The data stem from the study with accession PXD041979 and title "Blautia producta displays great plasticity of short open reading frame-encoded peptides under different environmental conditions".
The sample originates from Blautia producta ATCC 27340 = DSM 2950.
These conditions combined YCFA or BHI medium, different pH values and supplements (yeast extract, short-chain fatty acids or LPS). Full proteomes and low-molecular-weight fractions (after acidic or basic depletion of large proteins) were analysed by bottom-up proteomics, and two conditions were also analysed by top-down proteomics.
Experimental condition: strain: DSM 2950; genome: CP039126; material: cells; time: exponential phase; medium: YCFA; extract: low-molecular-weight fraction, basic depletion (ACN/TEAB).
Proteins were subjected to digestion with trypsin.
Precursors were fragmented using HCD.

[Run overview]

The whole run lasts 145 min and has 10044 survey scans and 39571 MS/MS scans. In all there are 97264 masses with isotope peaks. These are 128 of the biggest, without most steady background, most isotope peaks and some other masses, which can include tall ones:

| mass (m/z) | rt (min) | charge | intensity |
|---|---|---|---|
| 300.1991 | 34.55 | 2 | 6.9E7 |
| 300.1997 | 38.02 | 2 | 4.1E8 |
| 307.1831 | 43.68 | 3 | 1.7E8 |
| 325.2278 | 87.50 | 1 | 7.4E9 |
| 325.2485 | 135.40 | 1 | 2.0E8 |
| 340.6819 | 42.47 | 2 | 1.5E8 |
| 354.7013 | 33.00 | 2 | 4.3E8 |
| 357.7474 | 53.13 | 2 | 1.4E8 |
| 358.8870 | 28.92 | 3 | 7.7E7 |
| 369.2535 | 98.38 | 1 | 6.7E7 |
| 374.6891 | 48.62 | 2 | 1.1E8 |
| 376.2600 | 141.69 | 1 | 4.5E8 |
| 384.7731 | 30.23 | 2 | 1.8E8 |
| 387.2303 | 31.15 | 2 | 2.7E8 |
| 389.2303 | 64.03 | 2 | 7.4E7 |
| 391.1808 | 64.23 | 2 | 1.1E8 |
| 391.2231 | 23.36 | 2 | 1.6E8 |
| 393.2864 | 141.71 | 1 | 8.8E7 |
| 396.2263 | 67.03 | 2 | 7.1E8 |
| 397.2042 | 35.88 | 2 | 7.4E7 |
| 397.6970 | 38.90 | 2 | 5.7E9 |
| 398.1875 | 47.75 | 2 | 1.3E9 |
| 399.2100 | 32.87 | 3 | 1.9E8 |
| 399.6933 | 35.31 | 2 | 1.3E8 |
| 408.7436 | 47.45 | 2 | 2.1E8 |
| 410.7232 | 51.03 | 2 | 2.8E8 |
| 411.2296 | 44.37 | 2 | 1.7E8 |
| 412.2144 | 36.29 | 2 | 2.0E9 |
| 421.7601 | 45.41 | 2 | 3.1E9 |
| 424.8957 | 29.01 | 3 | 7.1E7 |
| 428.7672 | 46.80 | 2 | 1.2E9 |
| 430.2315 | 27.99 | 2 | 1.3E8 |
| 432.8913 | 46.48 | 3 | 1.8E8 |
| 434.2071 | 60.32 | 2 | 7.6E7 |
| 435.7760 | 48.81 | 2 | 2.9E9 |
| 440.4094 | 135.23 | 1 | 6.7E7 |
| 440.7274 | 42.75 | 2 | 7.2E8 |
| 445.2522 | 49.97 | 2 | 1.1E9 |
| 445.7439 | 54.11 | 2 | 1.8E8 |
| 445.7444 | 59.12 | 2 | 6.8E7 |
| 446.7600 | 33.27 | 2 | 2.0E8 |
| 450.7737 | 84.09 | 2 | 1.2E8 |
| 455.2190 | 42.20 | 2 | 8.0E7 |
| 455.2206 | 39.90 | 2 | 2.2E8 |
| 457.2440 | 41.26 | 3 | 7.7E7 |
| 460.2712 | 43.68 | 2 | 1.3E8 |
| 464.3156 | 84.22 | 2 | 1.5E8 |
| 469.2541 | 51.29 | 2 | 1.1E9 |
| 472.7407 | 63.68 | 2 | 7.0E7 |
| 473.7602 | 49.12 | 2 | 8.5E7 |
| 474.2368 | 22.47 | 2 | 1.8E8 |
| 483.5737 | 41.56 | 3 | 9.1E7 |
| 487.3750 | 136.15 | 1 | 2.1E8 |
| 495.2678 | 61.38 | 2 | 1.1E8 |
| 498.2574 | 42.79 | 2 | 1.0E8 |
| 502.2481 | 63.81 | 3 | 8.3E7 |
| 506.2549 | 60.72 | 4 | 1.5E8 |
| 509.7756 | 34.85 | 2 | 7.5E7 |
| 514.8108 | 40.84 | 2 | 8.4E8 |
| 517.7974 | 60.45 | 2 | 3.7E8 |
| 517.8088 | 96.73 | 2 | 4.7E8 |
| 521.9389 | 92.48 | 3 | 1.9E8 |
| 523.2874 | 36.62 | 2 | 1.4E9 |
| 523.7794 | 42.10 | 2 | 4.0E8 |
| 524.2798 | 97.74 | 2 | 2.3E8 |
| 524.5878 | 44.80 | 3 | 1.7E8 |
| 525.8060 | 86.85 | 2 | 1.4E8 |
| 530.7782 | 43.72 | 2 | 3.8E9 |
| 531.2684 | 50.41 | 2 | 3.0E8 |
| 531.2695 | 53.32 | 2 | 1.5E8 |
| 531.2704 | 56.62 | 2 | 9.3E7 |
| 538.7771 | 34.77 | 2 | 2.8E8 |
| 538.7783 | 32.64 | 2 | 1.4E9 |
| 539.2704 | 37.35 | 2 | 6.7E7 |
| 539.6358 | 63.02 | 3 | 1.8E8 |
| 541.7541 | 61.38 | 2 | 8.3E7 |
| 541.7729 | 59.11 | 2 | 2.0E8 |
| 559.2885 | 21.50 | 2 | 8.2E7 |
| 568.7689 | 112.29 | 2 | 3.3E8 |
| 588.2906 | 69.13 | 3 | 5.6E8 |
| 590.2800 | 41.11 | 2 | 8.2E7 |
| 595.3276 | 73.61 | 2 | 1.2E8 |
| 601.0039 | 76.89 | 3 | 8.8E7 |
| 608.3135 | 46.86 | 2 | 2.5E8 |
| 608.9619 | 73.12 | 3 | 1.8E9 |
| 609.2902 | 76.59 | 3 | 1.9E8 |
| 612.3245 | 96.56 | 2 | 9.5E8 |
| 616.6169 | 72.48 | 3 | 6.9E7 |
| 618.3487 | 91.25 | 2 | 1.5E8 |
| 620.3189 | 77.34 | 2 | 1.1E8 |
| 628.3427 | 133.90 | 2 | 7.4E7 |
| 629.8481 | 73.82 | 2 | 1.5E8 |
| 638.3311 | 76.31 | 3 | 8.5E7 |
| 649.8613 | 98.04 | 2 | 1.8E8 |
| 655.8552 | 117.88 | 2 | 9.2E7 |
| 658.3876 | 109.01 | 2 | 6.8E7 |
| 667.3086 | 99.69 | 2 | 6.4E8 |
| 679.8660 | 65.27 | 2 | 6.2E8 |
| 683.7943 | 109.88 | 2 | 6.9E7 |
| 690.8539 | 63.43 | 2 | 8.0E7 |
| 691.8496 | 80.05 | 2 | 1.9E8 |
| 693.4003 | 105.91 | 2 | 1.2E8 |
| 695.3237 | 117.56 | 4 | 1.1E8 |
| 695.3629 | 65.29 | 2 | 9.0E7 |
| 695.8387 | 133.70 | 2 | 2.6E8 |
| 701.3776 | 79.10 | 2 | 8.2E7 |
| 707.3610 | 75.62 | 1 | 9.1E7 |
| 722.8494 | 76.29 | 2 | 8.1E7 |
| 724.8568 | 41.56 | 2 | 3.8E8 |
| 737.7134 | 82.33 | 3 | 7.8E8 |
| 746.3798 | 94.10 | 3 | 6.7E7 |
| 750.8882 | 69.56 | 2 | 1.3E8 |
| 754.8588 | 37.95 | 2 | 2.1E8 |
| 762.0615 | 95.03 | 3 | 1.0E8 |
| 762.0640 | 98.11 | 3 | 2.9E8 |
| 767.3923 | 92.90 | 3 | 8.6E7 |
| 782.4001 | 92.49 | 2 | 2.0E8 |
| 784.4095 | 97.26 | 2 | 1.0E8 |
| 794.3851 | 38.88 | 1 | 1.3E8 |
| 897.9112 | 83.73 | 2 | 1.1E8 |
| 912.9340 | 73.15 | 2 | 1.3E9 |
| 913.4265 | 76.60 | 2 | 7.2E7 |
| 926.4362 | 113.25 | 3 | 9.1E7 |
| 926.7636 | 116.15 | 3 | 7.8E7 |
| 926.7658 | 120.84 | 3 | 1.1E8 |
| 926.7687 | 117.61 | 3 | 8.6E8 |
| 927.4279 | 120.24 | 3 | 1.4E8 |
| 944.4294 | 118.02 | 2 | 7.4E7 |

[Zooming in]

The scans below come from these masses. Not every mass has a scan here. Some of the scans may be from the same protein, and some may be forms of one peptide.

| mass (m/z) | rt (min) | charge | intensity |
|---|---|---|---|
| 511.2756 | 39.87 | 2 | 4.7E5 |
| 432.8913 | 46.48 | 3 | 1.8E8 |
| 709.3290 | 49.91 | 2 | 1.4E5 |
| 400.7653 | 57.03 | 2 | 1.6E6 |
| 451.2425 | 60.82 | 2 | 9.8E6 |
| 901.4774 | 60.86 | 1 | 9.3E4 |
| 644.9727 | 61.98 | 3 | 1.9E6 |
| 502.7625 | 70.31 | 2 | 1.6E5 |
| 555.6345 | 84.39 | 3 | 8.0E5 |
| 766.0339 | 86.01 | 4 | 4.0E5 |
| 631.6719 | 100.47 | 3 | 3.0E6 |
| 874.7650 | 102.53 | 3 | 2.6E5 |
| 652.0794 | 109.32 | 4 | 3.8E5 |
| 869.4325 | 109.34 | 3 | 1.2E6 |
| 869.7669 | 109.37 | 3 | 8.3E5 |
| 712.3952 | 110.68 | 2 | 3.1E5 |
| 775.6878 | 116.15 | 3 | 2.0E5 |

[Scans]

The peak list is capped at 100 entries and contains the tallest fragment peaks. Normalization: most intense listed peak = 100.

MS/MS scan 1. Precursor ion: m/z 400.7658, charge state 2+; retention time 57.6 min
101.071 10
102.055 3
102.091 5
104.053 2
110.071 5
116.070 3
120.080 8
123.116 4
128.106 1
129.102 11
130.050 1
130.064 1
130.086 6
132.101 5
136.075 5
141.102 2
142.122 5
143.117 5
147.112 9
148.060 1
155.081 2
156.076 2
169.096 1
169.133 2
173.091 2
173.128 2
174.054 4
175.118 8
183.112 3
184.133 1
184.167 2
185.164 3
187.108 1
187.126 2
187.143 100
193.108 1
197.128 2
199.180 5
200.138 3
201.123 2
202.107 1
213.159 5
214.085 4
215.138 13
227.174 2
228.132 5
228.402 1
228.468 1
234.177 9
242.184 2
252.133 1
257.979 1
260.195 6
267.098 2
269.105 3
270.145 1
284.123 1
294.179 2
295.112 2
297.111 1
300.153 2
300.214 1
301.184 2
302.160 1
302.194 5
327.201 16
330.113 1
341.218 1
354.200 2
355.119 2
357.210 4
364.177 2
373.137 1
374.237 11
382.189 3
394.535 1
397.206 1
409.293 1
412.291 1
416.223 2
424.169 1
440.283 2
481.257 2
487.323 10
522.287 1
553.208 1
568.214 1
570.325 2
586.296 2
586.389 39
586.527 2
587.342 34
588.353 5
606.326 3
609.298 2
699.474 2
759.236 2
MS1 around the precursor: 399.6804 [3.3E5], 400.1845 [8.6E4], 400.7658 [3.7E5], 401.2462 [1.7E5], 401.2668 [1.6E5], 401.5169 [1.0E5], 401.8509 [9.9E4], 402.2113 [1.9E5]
Assignments: y1+ +K 147.112, y2+ +L 260.195, y3+ +N 374.237, y4+ +I 487.323, y5+ +V 586.389, y6+ +I 699.474, b2+ +TI 215.138, y1-H2O+ 129.102, y1-NH3+ 130.086, y2-H2O+ 242.184, y3-NH3+ 357.210, b2-H2O+ 197.128, a2+ 187.143, internal IV-CO 185.164, internal IN-CO 200.138, internal IV 213.159, internal IN 228.132, internal VIN 327.201, internal INL 341.218, internal IVIN 440.283
Possible identities:
1) TIVINLK, 99%
Source protein: ABC transporter substrate-binding protein (GXM18_26750, A0ABX6JJ88)

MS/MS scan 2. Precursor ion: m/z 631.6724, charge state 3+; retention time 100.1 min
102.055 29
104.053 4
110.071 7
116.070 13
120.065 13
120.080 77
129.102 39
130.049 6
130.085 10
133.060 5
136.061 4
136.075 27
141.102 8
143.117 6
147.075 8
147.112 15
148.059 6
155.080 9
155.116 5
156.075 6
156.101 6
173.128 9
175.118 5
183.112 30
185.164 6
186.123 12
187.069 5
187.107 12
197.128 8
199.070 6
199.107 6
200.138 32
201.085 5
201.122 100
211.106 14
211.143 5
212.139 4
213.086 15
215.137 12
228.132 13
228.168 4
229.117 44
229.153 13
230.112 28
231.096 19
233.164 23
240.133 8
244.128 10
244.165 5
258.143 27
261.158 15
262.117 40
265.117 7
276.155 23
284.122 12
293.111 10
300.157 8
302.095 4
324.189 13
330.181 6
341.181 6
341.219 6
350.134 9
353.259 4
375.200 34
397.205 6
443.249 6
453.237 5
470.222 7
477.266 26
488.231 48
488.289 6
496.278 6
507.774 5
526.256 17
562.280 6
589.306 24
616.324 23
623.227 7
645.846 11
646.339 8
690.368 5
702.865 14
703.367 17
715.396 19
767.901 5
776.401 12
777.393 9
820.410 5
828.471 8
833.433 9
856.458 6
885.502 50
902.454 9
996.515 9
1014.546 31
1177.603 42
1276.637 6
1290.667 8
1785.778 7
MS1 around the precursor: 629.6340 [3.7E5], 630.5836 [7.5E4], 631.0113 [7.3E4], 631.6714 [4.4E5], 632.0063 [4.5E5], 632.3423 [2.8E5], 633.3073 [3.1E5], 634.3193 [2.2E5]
Assignments: y1+ +K 147.112, y2+ +E 276.155, y4+ +PD 488.231, y5+ +K 616.324, y6+ +V 715.396, y7+ +L 828.471, y8+ +G 885.502, y8++ 443.249, y9+ +E 1014.546, y9++ 507.774, y10+ +Y 1177.603, y10++ 589.306, y11+ +I 1290.667, y11++ 645.846, y12++ +N 702.865, y13++ +F 776.401, b2+ +EV 229.117, y1-H2O+ 129.102, y1-NH3+ 130.085, y2-H2O+ 258.143, y4-H2O+ 470.222, y5-NH3++ 300.157, y9-H2O+ 996.515, y13-NH3++ 767.901, b2-H2O+ 211.106, b3-H2O+ 324.189, a1+ 102.055, a2+ 201.122, internal EG 187.069, internal NI-CO 200.138, internal PD 213.086, internal NI 228.132, internal VK 228.168, internal LF-CO 233.164, internal LF 261.158, internal FN 262.117, internal YE-CO 265.117, internal YE 293.111, internal KPD 341.181, internal YEG 350.134, internal LFN 375.200, imm(F) 120.080, imm(Y) 136.075, y12++ iso1 703.367
Possible identities:
1) EVLFNIYEGLVKPDEK, 99%
Source protein: ABC transporter substrate-binding protein (GXM18_26750, A0ABX6JJ88)

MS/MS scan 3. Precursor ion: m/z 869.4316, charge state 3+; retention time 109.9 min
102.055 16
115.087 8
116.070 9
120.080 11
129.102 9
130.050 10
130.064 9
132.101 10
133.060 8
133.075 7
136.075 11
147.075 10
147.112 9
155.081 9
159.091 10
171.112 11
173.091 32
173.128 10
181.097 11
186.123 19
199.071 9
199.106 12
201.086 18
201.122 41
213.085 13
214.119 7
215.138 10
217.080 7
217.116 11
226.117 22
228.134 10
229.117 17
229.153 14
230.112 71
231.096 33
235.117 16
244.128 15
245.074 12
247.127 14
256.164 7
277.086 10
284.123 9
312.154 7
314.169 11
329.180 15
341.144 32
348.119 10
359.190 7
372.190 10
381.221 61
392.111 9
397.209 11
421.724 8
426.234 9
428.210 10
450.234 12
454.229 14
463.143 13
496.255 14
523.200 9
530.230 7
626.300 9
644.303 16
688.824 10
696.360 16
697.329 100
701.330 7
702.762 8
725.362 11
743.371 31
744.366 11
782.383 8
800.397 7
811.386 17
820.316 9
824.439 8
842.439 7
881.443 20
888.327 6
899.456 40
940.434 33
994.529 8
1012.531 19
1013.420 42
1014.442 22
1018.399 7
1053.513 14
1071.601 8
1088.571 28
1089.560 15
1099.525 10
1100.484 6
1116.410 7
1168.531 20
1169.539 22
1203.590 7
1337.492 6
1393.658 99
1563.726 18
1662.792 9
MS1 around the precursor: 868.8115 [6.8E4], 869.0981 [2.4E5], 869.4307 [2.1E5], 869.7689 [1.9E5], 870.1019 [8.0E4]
Assignments: y1+ +K 147.112, y3+ +PH 381.221, y4+ +D 496.255, y6+ +SL 696.360, y7+ +D 811.386, y8+ +E 940.434, y9+ +I 1053.513, y10+ +D 1168.531, y12+ +PQ 1393.658, y12++ 697.329, y14+ +GI 1563.726, y14++ 782.383, y15+ +V 1662.792, y16++ +V 881.443, b2+ +AE 201.086, b5+ +PTM 530.230, b12+ 1099.525, y1-H2O+ 129.102, y12-NH3++ 688.824, a2+ 173.091, internal VVG 256.164, internal PQD 341.144, internal IPQD 454.229, imm(E) 102.055, y10+ iso1 1169.539
Possible identities:
1) AEPTMGGSIVVGIPQDIEDSLDPHK picked at isotope +1, 99%
Source protein: ABC transporter substrate-binding protein (GXM18_26750, A0ABX6JJ88)

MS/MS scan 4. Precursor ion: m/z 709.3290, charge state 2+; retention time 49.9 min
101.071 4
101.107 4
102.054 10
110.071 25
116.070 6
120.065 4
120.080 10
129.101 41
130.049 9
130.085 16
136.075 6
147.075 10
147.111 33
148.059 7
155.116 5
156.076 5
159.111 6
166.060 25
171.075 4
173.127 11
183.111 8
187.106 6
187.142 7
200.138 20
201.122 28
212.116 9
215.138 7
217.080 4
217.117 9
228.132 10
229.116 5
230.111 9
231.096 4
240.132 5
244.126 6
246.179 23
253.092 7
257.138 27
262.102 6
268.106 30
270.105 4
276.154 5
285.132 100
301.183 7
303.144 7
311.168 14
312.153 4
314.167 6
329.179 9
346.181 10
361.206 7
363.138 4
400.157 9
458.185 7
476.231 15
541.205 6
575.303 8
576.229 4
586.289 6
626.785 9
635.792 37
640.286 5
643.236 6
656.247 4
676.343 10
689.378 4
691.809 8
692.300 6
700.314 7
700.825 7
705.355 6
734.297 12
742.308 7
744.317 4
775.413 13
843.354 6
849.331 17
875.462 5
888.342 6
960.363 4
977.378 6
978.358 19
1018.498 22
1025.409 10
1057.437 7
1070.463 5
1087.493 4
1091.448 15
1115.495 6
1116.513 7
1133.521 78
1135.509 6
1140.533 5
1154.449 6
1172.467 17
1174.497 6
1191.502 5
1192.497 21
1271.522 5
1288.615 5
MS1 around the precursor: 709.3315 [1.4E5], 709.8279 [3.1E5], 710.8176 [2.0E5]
Assignments: y1+ +K 147.111, y2+ +V 246.179, y3+ +D 361.206, y4+ +D 476.231, y5+ +V 575.303, y6+ +T 676.343, y7+ +V 775.413, y10+ +GAD 1018.498, y11+ +N(deam) 1133.521, y12++ +H 635.792, b2+ +FH 285.132, b3+ +N(deam) 400.157, b6+ +GAD 643.236, b7+ +V 742.308, b8+ +T 843.354, b10+ +VD 1057.437, b11+ +D 1172.467, y1-H2O+ 129.101, y1-NH3+ 130.085, y11-H2O+ 1115.495, y12-H2O++ 626.785, b11-H2O+ 1154.449, a2+ 257.138, parent-H2O++ 700.314, internal VT-CO 173.127, internal VT-H2O 183.111, internal VT 201.122, internal HN(deam) 253.092, imm(K) 101.107, imm(H) 110.071, imm(F) 120.080
Possible identities:
1) FHN(deam)GADVTVDDVK, 99%
Source protein: ABC transporter substrate-binding protein (GXM18_26750, A0ABX6JJ88)

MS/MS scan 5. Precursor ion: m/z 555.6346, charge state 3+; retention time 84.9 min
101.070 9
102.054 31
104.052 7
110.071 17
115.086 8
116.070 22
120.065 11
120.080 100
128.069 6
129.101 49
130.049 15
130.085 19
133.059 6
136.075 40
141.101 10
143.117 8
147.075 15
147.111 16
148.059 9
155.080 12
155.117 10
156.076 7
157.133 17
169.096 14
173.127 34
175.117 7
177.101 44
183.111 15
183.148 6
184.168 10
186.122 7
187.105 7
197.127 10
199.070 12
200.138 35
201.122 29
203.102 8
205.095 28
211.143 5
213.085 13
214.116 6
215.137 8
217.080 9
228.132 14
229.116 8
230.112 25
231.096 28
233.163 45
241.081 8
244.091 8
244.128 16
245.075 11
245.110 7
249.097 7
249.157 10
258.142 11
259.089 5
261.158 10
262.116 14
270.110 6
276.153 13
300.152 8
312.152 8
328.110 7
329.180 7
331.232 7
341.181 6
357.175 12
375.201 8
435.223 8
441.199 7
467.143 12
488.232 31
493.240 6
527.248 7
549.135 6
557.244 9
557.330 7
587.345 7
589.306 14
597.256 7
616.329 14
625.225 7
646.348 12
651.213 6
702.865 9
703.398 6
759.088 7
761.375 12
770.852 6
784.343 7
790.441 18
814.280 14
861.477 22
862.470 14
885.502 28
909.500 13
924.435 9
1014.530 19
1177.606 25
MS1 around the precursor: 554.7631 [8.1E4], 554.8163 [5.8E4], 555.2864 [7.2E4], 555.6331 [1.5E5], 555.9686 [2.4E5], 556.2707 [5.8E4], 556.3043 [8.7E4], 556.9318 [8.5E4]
Compared with scan 2, this peptide measures about 228.11 Da lighter. The peaks in common include scan 2's y2+, y4+, y5+, y8+, y9+, y10+, y10++ and y12++.
Assignments: y1+ +K 147.111, y2+ +E 276.153, y4+ +PD 488.232, y5+ +K 616.329, y8+ +GLV 885.502, y9+ +E 1014.530, y10+ +Y 1177.606, y10++ 589.306, y12++ +NI 702.865, b2+ +LF 261.158, b3+ +N 375.201, y1-H2O+ 129.101, y1-NH3+ 130.085, y2-H2O+ 258.142, y5-NH3++ 300.152, a2+ 233.163, internal KPD 341.181, imm(E) 102.054, imm(F) 120.080, imm(Y) 136.075
Possible identities:
1) LFNIYEGLVKPDEK, 99%
Source protein: ABC transporter substrate-binding protein (GXM18_26750, A0ABX6JJ88)

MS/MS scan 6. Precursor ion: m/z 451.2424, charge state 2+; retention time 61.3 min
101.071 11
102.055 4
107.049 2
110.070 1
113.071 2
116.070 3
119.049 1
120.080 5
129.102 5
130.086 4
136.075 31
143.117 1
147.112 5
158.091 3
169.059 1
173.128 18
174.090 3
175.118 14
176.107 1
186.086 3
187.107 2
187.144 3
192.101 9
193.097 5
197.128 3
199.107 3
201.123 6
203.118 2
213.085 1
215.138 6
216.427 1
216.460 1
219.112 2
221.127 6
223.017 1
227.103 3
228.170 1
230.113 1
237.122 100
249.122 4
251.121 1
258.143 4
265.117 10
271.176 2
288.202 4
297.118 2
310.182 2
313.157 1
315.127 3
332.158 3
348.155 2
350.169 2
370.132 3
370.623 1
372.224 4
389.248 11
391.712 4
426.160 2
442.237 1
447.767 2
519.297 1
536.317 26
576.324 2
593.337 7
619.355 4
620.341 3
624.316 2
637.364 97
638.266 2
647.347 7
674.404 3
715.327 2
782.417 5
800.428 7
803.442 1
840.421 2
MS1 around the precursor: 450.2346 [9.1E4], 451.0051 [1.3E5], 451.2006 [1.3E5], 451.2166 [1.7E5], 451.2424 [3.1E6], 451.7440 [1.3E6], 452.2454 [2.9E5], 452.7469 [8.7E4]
Assignments: y1+ +R 175.118, y2+ +L 288.202, y3+ +T 389.248, y4+ +F 536.317, y5+ +T 637.364, y6+ +Y 800.428, b2+ +TY 265.117, y1-NH3+ 158.091, y2-NH3+ 271.176, y3-NH3+ 372.224, y5-H2O+ 619.355, y5-NH3+ 620.341, y5-H2O++ 310.182, y6-H2O+ 782.417, y6-H2O++ 391.712, b3-H2O+ 348.155, a2+ 237.122, parent-H2O++ 442.237, internal TL-CO 187.144, internal TL-H2O 197.128, internal TL 215.138, internal TF-CO 221.127, internal TF 249.122, internal TFT-H2O 332.158, internal TFT 350.169, imm(F) 120.080, imm(Y) 136.075
Possible identities:
1) TYTFTLR, 99%
Source protein: ABC transporter substrate-binding protein (GXM18_26750, A0ABX6JJ88)

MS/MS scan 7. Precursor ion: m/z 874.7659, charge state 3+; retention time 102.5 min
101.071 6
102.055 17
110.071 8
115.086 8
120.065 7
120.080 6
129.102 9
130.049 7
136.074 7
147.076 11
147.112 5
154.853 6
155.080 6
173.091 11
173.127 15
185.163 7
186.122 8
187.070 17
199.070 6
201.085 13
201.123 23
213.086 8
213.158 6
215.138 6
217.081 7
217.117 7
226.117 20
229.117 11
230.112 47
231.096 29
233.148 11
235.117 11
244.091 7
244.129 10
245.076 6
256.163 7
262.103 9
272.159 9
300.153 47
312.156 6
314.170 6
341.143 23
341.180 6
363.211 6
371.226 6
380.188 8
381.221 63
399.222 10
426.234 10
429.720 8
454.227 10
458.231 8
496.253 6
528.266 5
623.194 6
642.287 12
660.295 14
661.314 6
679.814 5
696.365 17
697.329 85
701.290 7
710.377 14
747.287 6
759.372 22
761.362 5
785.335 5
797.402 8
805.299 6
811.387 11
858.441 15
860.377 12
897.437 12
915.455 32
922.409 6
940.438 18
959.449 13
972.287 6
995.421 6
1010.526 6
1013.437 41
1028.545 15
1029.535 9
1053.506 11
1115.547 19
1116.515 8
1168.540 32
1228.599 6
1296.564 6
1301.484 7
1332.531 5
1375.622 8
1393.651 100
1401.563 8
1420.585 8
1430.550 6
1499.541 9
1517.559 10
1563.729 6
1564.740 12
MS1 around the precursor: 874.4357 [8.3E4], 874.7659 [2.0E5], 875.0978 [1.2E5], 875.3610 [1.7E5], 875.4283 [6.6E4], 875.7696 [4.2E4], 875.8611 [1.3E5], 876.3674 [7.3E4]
Assignments: y1+ +K 147.112, y3+ +PH 381.221, y4+ +D 496.253, y6+ +SL 696.365, y7+ +D 811.387, y8+ +E 940.438, y9+ +I 1053.506, y10+ +D 1168.540, y12+ +PQ 1393.651, y12++ 697.329, b2+ +AE 201.085, b8+ 747.287, b9+ +I 860.377, b10+ +V 959.449, b12+ +VG 1115.547, b13+ +I 1228.599, y1-H2O+ 129.102, y3-H2O+ 363.211, y8-H2O+ 922.409, y12-H2O+ 1375.622, y20-H2O++ 1029.535, a2+ 173.091, internal VVG 256.163, internal PQD 341.143, internal IPQD 454.227, imm(Q) 101.071, imm(E) 102.055, imm(H) 110.071
Possible identities:
1) AEPTM(ox)GGSIVVGIPQDIEDSLDPHK picked at isotope +1, 99%
Source protein: ABC transporter substrate-binding protein (GXM18_26750, A0ABX6JJ88)

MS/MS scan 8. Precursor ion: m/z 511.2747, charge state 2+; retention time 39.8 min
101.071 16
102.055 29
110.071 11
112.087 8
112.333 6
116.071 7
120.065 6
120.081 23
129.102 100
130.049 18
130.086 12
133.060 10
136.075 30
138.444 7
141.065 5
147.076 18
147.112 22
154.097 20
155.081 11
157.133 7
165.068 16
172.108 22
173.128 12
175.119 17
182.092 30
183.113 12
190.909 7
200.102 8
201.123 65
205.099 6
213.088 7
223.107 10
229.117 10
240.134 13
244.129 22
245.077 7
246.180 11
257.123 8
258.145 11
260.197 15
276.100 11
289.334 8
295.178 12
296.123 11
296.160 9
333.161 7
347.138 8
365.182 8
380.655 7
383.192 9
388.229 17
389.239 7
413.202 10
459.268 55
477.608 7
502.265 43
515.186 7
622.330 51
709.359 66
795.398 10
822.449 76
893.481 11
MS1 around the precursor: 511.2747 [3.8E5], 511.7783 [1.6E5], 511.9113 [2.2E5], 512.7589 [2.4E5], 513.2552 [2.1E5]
Assignments: y1+ +R 175.119, y3+ +VN 388.229, y4+ +A 459.268, y5+ +Y 622.330, y6+ +S 709.359, y7+ +L 822.449, y8+ +A 893.481, b2+ +QA 200.102, b2-H2O+ 182.092, b3-H2O+ 295.178, b3-NH3+ 296.160, b4-NH3+ 383.192, a1+ 101.071, a2+ 172.108, parent-H2O++ 502.265, internal LS-CO 173.128, internal LS-H2O 183.113, internal LS 201.123, imm(R-NH3) 112.087, imm(Y) 136.075
Possible identities:
1) QALSYAVNR, 99%
Source protein: ABC transporter substrate-binding protein (GXM18_26750, A0ABX6JJ88)

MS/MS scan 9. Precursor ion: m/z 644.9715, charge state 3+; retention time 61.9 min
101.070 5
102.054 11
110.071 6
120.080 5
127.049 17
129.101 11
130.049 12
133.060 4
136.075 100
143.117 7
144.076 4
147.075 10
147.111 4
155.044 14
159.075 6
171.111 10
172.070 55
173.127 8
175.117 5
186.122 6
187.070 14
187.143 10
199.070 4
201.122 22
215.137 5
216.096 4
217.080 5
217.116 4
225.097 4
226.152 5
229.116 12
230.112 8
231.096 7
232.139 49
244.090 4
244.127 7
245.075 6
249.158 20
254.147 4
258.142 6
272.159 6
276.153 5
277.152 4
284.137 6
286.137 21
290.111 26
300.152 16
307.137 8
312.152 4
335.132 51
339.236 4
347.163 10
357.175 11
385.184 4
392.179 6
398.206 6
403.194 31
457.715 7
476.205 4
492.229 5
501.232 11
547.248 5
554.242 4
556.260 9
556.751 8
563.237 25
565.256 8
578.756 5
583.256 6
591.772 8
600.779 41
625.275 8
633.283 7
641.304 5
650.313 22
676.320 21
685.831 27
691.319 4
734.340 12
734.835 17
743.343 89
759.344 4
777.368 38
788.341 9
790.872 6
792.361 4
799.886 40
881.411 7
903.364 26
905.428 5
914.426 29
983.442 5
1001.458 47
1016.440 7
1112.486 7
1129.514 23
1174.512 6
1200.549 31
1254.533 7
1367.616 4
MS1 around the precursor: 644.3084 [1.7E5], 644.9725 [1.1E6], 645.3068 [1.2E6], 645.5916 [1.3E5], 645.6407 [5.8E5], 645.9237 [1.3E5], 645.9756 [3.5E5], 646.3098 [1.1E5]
Assignments: y1+ +R 175.117, y2+ +G 232.139, y3+ +D 347.163, y4+ +E 476.205, y6+ +IS 676.320, y7+ +T 777.368, y8+ +H 914.426, y8++ 457.715, y9+ +S 1001.458, y9++ 501.232, y10+ +Q 1129.514, y10++ 565.256, y11+ +A 1200.549, y11++ 600.779, y12++ +V 650.313, y14++ +DA 743.343, y15++ +I 799.886, y16++ +Y 881.411, b2+ +GN 172.070, b3+ +Y 335.132, b5+ +ID 563.237, b13++ 685.831, y9-H2O+ 983.442, y9-H2O++ 492.229, y10-NH3+ 1112.486, y10-H2O++ 556.260, y10-NH3++ 556.751, y11-H2O++ 591.772, y12-H2O++ 641.304, y14-H2O++ 734.340, y14-NH3++ 734.835, y15-H2O++ 790.872, b2-NH3+ 155.044, a2+ 144.076, a3+ 307.137, internal DA-CO 159.075, internal IS-CO 173.127, internal DA 187.070, internal TI-CO 187.143, internal SE-H2O 199.070, internal IS 201.122, internal TI 215.137, internal QS 216.096, internal SE 217.080, internal SH 225.097, internal ID 229.116, internal ED 245.075, internal YI-CO 249.158, internal YI 277.152, internal DAV 286.137, internal IDA 300.152, internal DAVA 357.175, internal YID 392.179, imm(Q) 101.070, imm(E) 102.054, imm(H) 110.071, imm(Y) 136.075
Possible identities:
1) GNYIDAVAQSHTISEDGR, 99%
Source protein: ABC transporter substrate-binding protein (GXM18_26750, A0ABX6JJ88)
Probably mixed in: LGTIDYAYDEK, 2+, precursor 644.31. Ions: y1+ 147.111, b2+ 171.111, b3+ 272.159, y2+ 276.153, y4+ 554.242, y5+ 625.275, y6+ 788.341, y7+ 903.364, y10+ 1174.512

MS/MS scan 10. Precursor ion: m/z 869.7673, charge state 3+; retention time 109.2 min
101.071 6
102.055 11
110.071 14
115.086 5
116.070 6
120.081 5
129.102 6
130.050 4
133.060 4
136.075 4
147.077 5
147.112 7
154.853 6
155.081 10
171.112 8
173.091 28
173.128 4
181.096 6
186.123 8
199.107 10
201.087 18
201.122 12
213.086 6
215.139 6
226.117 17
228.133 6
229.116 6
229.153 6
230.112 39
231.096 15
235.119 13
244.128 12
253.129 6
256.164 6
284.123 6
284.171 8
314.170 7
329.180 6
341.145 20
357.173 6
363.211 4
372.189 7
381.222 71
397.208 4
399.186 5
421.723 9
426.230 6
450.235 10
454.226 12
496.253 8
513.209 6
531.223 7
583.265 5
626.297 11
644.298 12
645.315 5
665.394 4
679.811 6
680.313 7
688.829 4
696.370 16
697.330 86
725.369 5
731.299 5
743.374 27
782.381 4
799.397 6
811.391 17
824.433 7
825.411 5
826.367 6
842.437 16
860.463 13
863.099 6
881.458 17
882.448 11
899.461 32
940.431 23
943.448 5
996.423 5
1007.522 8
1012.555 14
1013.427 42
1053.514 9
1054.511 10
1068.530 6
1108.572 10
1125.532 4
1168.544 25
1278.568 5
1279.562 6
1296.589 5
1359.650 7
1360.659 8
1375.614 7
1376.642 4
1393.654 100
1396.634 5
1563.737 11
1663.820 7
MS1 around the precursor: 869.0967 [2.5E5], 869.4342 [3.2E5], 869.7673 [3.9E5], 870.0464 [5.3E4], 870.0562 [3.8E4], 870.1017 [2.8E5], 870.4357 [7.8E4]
Assignments: y1+ +K 147.112, y2+ +H 284.171, y3+ +P 381.222, y4+ +D 496.253, y6+ +SL 696.370, y7+ +D 811.391, y8+ +E 940.431, y9+ +I 1053.514, y10+ +D 1168.544, y11+ +Q 1296.589, y12+ +P 1393.654, y12++ 697.330, y14+ +GI 1563.737, y14++ 782.381, y16++ +VV 881.458, b2+ +AE 201.087, b4+ +PT 399.186, b8+ 731.299, b10+ +IV 943.448, y1-H2O+ 129.102, y3-H2O+ 363.211, y11-NH3+ 1279.562, y12-NH3+ 1376.642, b9-H2O+ 826.367, a2+ 173.091, parent-H2O+++ 863.099, internal GI 171.112, internal SI-CO 173.128, internal PT-H2O 181.096, internal PT 199.107, internal SI 201.122, internal DP 213.086, internal PQ 226.117, internal DI 229.116, internal PH 235.119, internal VVG 256.164, internal PQD 341.145, internal QDI 357.173, internal IPQD 454.226, internal PTMGGS 531.223, imm(Q) 101.071, imm(E) 102.055, imm(H) 110.071, y9+ iso1 1054.511
Possible identities:
1) AEPTMGGSIVVGIPQDIEDSLDPHK picked at isotope +2, 99%
Source protein: ABC transporter substrate-binding protein (GXM18_26750, A0ABX6JJ88)

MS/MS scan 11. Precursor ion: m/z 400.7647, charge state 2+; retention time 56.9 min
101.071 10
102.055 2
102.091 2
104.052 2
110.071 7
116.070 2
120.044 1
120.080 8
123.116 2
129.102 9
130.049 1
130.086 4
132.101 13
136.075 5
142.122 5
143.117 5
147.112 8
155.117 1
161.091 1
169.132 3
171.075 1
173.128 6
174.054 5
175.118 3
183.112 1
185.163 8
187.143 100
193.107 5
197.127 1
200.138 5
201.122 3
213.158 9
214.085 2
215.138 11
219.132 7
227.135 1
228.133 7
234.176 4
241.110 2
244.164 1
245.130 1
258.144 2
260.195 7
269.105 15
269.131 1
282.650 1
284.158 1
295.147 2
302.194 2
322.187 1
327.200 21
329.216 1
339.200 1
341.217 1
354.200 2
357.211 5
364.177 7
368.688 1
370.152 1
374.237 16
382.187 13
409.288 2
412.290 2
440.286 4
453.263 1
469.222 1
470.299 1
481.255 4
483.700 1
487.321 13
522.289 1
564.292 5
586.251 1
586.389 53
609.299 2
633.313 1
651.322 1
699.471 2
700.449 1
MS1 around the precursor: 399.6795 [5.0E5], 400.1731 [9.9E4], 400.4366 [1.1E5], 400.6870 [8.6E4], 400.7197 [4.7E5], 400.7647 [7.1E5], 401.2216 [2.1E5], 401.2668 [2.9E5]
The same precursor as scan 1. Shared peaks include that scan's b2+, y1+, y2+, y3+, y4+, y5+ and y6+.
Assignments: y1+ +K 147.112, y2+ +L 260.195, y3+ +N 374.237, y4+ +I 487.321, y4++ 244.164, y5+ +V 586.389, y6+ +I 699.471, b2+ +TI 215.138, y1-H2O+ 129.102, y1-NH3+ 130.086, y3-NH3+ 357.211, y4-NH3+ 470.299, b2-H2O+ 197.127, a2+ 187.143, internal IV-CO 185.163, internal IN-CO 200.138, internal IV 213.158, internal IN 228.133, internal VIN 327.200, internal INL 341.217, internal IVIN 440.286
Possible identities:
1) TIVINLK, 99%
Source protein: ABC transporter substrate-binding protein (GXM18_26750, A0ABX6JJ88)

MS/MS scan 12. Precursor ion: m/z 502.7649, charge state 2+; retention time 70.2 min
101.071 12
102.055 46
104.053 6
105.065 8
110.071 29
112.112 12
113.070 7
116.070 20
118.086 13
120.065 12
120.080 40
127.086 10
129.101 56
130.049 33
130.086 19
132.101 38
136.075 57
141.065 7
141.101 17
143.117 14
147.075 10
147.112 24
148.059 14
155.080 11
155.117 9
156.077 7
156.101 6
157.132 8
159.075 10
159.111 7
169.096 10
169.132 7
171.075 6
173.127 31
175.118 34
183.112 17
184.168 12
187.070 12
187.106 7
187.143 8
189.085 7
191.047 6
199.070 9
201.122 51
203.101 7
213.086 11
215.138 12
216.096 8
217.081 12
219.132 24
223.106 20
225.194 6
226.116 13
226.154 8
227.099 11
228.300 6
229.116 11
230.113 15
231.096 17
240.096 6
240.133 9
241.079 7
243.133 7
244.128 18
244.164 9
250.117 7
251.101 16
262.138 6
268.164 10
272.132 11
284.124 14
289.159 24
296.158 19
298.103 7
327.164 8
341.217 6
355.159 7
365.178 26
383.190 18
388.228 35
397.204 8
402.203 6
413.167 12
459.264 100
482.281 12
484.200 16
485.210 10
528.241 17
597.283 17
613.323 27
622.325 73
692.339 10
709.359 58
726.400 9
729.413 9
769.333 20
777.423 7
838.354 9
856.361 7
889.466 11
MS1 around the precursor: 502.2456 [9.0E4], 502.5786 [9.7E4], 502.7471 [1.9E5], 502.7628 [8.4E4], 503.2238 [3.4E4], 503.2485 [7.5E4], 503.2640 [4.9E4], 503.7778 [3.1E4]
Compared with scan 8, the neutral mass is about 17.02 Da lighter. The peaks in common include scan 8's y1+, y3+, y4+, y5+ and y6+.
Assignments: y1+ +R 175.118, y2+ +N 289.159, y3+ +V 388.228, y4+ +A 459.264, y5+ +Y 622.325, y6+ +S 709.359, b3+ +(pyro)-QAL 296.158, b4+ +S 383.190, y2-NH3+ 272.132, b4-H2O+ 365.178, b5-H2O+ 528.241, a2+ 155.080, a3+ 268.164, imm(Q) 101.071, imm(Y) 136.075
Possible identities:
1) (pyro)-QALSYAVNR, 90%
Source protein: ABC transporter substrate-binding protein (GXM18_26750, A0ABX6JJ88)

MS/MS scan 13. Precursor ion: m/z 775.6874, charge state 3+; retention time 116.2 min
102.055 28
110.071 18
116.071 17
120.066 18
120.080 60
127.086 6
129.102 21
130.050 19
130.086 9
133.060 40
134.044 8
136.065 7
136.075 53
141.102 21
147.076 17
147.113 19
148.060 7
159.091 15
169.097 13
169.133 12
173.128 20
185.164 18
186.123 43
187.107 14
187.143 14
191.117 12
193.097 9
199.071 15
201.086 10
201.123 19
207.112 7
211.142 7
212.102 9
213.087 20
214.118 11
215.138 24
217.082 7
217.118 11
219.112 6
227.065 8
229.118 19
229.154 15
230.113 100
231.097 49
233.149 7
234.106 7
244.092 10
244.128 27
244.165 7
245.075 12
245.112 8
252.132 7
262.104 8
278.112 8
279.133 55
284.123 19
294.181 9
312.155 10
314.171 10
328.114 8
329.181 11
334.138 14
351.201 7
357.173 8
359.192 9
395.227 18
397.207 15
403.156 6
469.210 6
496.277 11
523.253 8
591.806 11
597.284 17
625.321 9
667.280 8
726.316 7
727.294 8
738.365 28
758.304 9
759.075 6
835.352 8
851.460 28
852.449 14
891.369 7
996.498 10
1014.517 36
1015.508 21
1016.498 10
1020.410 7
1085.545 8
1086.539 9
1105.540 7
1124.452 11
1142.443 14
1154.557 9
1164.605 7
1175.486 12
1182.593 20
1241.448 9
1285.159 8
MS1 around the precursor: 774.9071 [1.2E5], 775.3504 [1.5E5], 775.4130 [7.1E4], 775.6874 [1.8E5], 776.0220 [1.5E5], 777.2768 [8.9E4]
Assignments: y1+ +K 147.113, y2+ +F 294.181, y3+ +T 395.227, y6+ +DEV 738.365, y7+ +L 851.460, y8+ +Y 1014.517, y9+ +A 1085.545, y10+ +P 1182.593, y10++ 591.806, b2+ +FA 219.112, b3+ +D 334.138, b9+ 1142.443, y1-H2O+ 129.102, y1-NH3+ 130.086, y8-H2O+ 996.498, y10-H2O+ 1164.605, a2+ 191.117, imm(E) 102.055, imm(F) 120.080, imm(Y) 136.075, imm(W) 159.091, y9+ iso1 1086.539
Possible identities:
1) FADYWDTENPAYLDEVTFK picked at isotope +1, 99%
Source protein: ABC transporter substrate-binding protein (GXM18_26750, A0ABX6JJ88)

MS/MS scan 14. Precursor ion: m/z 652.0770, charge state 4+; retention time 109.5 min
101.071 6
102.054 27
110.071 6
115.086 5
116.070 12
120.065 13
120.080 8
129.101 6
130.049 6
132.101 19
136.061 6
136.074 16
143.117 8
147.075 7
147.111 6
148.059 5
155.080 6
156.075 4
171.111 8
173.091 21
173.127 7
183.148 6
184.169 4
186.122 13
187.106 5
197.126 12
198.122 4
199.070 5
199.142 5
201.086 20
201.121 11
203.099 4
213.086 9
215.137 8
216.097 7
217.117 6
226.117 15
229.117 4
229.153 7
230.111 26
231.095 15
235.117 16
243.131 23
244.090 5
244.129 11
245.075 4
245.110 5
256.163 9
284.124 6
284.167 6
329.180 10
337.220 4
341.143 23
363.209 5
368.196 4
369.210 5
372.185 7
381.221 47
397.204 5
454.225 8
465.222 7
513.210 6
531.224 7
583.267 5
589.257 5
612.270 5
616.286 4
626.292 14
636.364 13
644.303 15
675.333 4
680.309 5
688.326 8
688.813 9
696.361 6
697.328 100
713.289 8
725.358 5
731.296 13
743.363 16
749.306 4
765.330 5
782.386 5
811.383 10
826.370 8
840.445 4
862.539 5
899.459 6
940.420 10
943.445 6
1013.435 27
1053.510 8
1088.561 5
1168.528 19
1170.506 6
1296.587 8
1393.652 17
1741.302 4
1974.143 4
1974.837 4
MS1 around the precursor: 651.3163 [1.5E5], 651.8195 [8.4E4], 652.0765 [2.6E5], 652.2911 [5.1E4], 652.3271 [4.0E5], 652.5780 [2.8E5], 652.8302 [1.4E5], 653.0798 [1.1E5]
Assignments: y1+ +K 147.111, y2+ +H 284.167, y3+ +P 381.221, y6+ +SLD 696.361, y7+ +D 811.383, y8+ +E 940.420, y9+ +I 1053.510, y10+ +D 1168.528, y11+ +Q 1296.587, y12+ +P 1393.652, y12++ 697.328, y12+++ 465.222, y14++ +GI 782.386, b2+ +AE 201.086, b8+ 731.296, b10+ +IV 943.445, y1-H2O+ 129.101, y3-H2O+ 363.209, y12-H2O++ 688.326, y12-NH3++ 688.813, b8-H2O+ 713.289, b9-H2O+ 826.370, a2+ 173.091, internal VVG 256.163, internal PQD 341.143, internal IPQD 454.225, internal PQDIE 583.267, imm(Q) 101.071, imm(E) 102.054, imm(H) 110.071
Possible identities:
1) AEPTMGGSIVVGIPQDIEDSLDPHK, 99%
Source protein: ABC transporter substrate-binding protein (GXM18_26750, A0ABX6JJ88)

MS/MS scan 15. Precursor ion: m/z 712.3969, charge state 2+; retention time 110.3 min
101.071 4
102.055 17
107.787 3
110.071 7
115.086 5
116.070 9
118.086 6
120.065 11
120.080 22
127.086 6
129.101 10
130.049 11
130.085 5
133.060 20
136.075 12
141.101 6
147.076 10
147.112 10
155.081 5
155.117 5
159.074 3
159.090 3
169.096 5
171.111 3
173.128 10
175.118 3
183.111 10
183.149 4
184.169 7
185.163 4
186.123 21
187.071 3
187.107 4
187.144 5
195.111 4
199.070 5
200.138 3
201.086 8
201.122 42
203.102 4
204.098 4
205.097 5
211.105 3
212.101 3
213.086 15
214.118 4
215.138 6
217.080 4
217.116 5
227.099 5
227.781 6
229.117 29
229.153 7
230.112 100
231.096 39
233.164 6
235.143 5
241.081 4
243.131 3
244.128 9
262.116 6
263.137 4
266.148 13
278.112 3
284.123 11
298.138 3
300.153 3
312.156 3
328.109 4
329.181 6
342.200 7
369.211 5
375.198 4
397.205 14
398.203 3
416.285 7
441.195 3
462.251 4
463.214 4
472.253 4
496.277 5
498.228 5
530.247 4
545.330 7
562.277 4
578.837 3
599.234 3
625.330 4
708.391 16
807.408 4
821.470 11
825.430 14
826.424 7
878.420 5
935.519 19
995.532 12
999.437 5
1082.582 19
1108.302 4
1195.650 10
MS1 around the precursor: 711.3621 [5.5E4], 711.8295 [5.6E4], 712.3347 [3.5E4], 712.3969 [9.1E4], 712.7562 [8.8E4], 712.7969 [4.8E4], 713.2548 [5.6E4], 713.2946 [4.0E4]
Against scan 2, the neutral mass is about 469.22 Da lighter. Shared peaks include that scan's b2+ and y1+. Moved by the same mass: scan 2's y8+ to 416.285 (y4+ here), y9+ to 545.330 (y5+ here), y10+ to 708.391 (y6+ here), y11+ to 821.470 (y7+ here).
Assignments: y1+ +K 147.112, y4+ +GLV 416.285, y5+ +E 545.330, y6+ +Y 708.391, y7+ +I 821.470, y8+ +N 935.519, y9+ +F 1082.582, y10+ +L 1195.650, b2+ +EV 229.117, b3+ +L 342.200, y1-H2O+ 129.101, y1-NH3+ 130.085, y2-NH3+ 229.153, b2-H2O+ 211.105, a1+ 102.055, a2+ 201.122, internal EGL 300.153, internal LFN 375.198, internal IYEG 463.214, imm(F) 120.080, imm(Y) 136.075
Possible identities:
1) EVLFNIYEGLVK, 99%
Source protein: ABC transporter substrate-binding protein (GXM18_26750, A0ABX6JJ88)

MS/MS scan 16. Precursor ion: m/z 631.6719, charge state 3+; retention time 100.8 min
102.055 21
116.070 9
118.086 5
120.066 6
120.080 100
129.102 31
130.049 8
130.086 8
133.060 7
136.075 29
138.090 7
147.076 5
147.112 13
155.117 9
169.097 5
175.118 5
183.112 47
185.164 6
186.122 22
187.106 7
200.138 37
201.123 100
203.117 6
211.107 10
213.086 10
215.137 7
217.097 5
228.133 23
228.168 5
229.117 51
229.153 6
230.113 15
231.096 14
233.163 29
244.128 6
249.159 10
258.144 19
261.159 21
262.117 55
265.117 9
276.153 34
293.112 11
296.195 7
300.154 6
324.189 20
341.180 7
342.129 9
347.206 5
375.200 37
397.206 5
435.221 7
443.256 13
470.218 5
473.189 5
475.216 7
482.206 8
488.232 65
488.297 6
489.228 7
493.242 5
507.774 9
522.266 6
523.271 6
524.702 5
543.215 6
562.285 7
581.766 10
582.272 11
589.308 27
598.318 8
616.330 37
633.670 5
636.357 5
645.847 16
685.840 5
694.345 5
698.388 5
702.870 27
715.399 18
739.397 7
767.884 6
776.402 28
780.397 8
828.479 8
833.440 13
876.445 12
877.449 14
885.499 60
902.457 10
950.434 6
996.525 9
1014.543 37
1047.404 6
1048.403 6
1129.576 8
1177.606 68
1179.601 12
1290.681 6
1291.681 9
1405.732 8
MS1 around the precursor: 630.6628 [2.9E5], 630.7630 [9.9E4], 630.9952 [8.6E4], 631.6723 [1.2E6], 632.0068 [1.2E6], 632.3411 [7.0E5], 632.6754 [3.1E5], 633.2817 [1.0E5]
Same precursor as scan 2. Recurring here: scan 2's y9+, y9++, y10+, y10++, y11+, y11++, y12++ and y13++.
Assignments: y1+ +K 147.112, y2+ +E 276.153, y4+ +PD 488.232, y5+ +K 616.330, y6+ +V 715.399, y7+ +L 828.479, y8+ +G 885.499, y8++ 443.256, y9+ +E 1014.543, y9++ 507.774, y10+ +Y 1177.606, y10++ 589.308, y11+ +I 1290.681, y11++ 645.847, y12++ +N 702.870, y13++ +F 776.402, b2+ +EV 229.117, y1-H2O+ 129.102, y1-NH3+ 130.086, y2-H2O+ 258.144, y4-H2O+ 470.218, y5-H2O+ 598.318, y5-NH3++ 300.154, y9-H2O+ 996.525, y13-NH3++ 767.884, b2-H2O+ 211.107, b3-H2O+ 324.189, b6-H2O+ 698.388, a1+ 102.055, a2+ 201.123, internal NI-CO 200.138, internal PD 213.086, internal NI 228.133, internal VK 228.168, internal LF-CO 233.163, internal LF 261.159, internal FN 262.117, internal YE-CO 265.117, internal YE 293.112, internal KPD 341.180, internal PDE 342.129, internal LFN 375.200, imm(F) 120.080, imm(Y) 136.075, y11+ iso1 1291.681
Possible identities:
1) EVLFNIYEGLVKPDEK, 99%
Source protein: ABC transporter substrate-binding protein (GXM18_26750, A0ABX6JJ88)

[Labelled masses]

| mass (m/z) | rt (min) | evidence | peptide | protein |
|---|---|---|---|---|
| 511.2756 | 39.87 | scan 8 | QALSYAVNR | ABC transporter substrate-binding protein (A0ABX6JJ88) |
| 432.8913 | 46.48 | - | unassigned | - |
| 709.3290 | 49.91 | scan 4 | FHN(deam)GADVTVDDVK | ABC transporter substrate-binding protein (A0ABX6JJ88) |
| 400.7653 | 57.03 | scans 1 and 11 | TIVINLK | ABC transporter substrate-binding protein (A0ABX6JJ88) |
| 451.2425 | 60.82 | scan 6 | TYTFTLR | ABC transporter substrate-binding protein (A0ABX6JJ88) |
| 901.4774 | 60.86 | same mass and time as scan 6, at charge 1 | TYTFTLR | ABC transporter substrate-binding protein (A0ABX6JJ88) |
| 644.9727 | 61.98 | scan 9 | GNYIDAVAQSHTISEDGR | ABC transporter substrate-binding protein (A0ABX6JJ88) |
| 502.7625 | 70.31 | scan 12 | (pyro)-QALSYAVNR | ABC transporter substrate-binding protein (A0ABX6JJ88) |
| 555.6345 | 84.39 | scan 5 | LFNIYEGLVKPDEK | ABC transporter substrate-binding protein (A0ABX6JJ88) |
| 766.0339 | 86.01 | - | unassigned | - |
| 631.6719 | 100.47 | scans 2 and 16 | EVLFNIYEGLVKPDEK | ABC transporter substrate-binding protein (A0ABX6JJ88) |
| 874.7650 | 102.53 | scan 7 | AEPTM(ox)GGSIVVGIPQDIEDSLDPHK picked at isotope +1 | ABC transporter substrate-binding protein (A0ABX6JJ88) |
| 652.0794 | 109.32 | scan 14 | AEPTMGGSIVVGIPQDIEDSLDPHK | ABC transporter substrate-binding protein (A0ABX6JJ88) |
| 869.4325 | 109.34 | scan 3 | AEPTMGGSIVVGIPQDIEDSLDPHK picked at isotope +1 | ABC transporter substrate-binding protein (A0ABX6JJ88) |
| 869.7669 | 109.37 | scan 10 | AEPTMGGSIVVGIPQDIEDSLDPHK picked at isotope +2 | ABC transporter substrate-binding protein (A0ABX6JJ88) |
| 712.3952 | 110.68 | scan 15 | EVLFNIYEGLVK | ABC transporter substrate-binding protein (A0ABX6JJ88) |
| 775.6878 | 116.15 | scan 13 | FADYWDTENPAYLDEVTFK picked at isotope +1 | ABC transporter substrate-binding protein (A0ABX6JJ88) |

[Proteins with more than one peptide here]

- Scans 1, 2, 3, 4, 5, 6, 7, 8, 9, 10, 11, 12, 13, 14, 15 and 16: 10 peptides of ABC transporter substrate-binding protein (GXM18_26750, A0ABX6JJ88). These scans cover residues 44-68, 76-116, 121-133, 166-172, 220-238 and 303-311 of its 523 residues.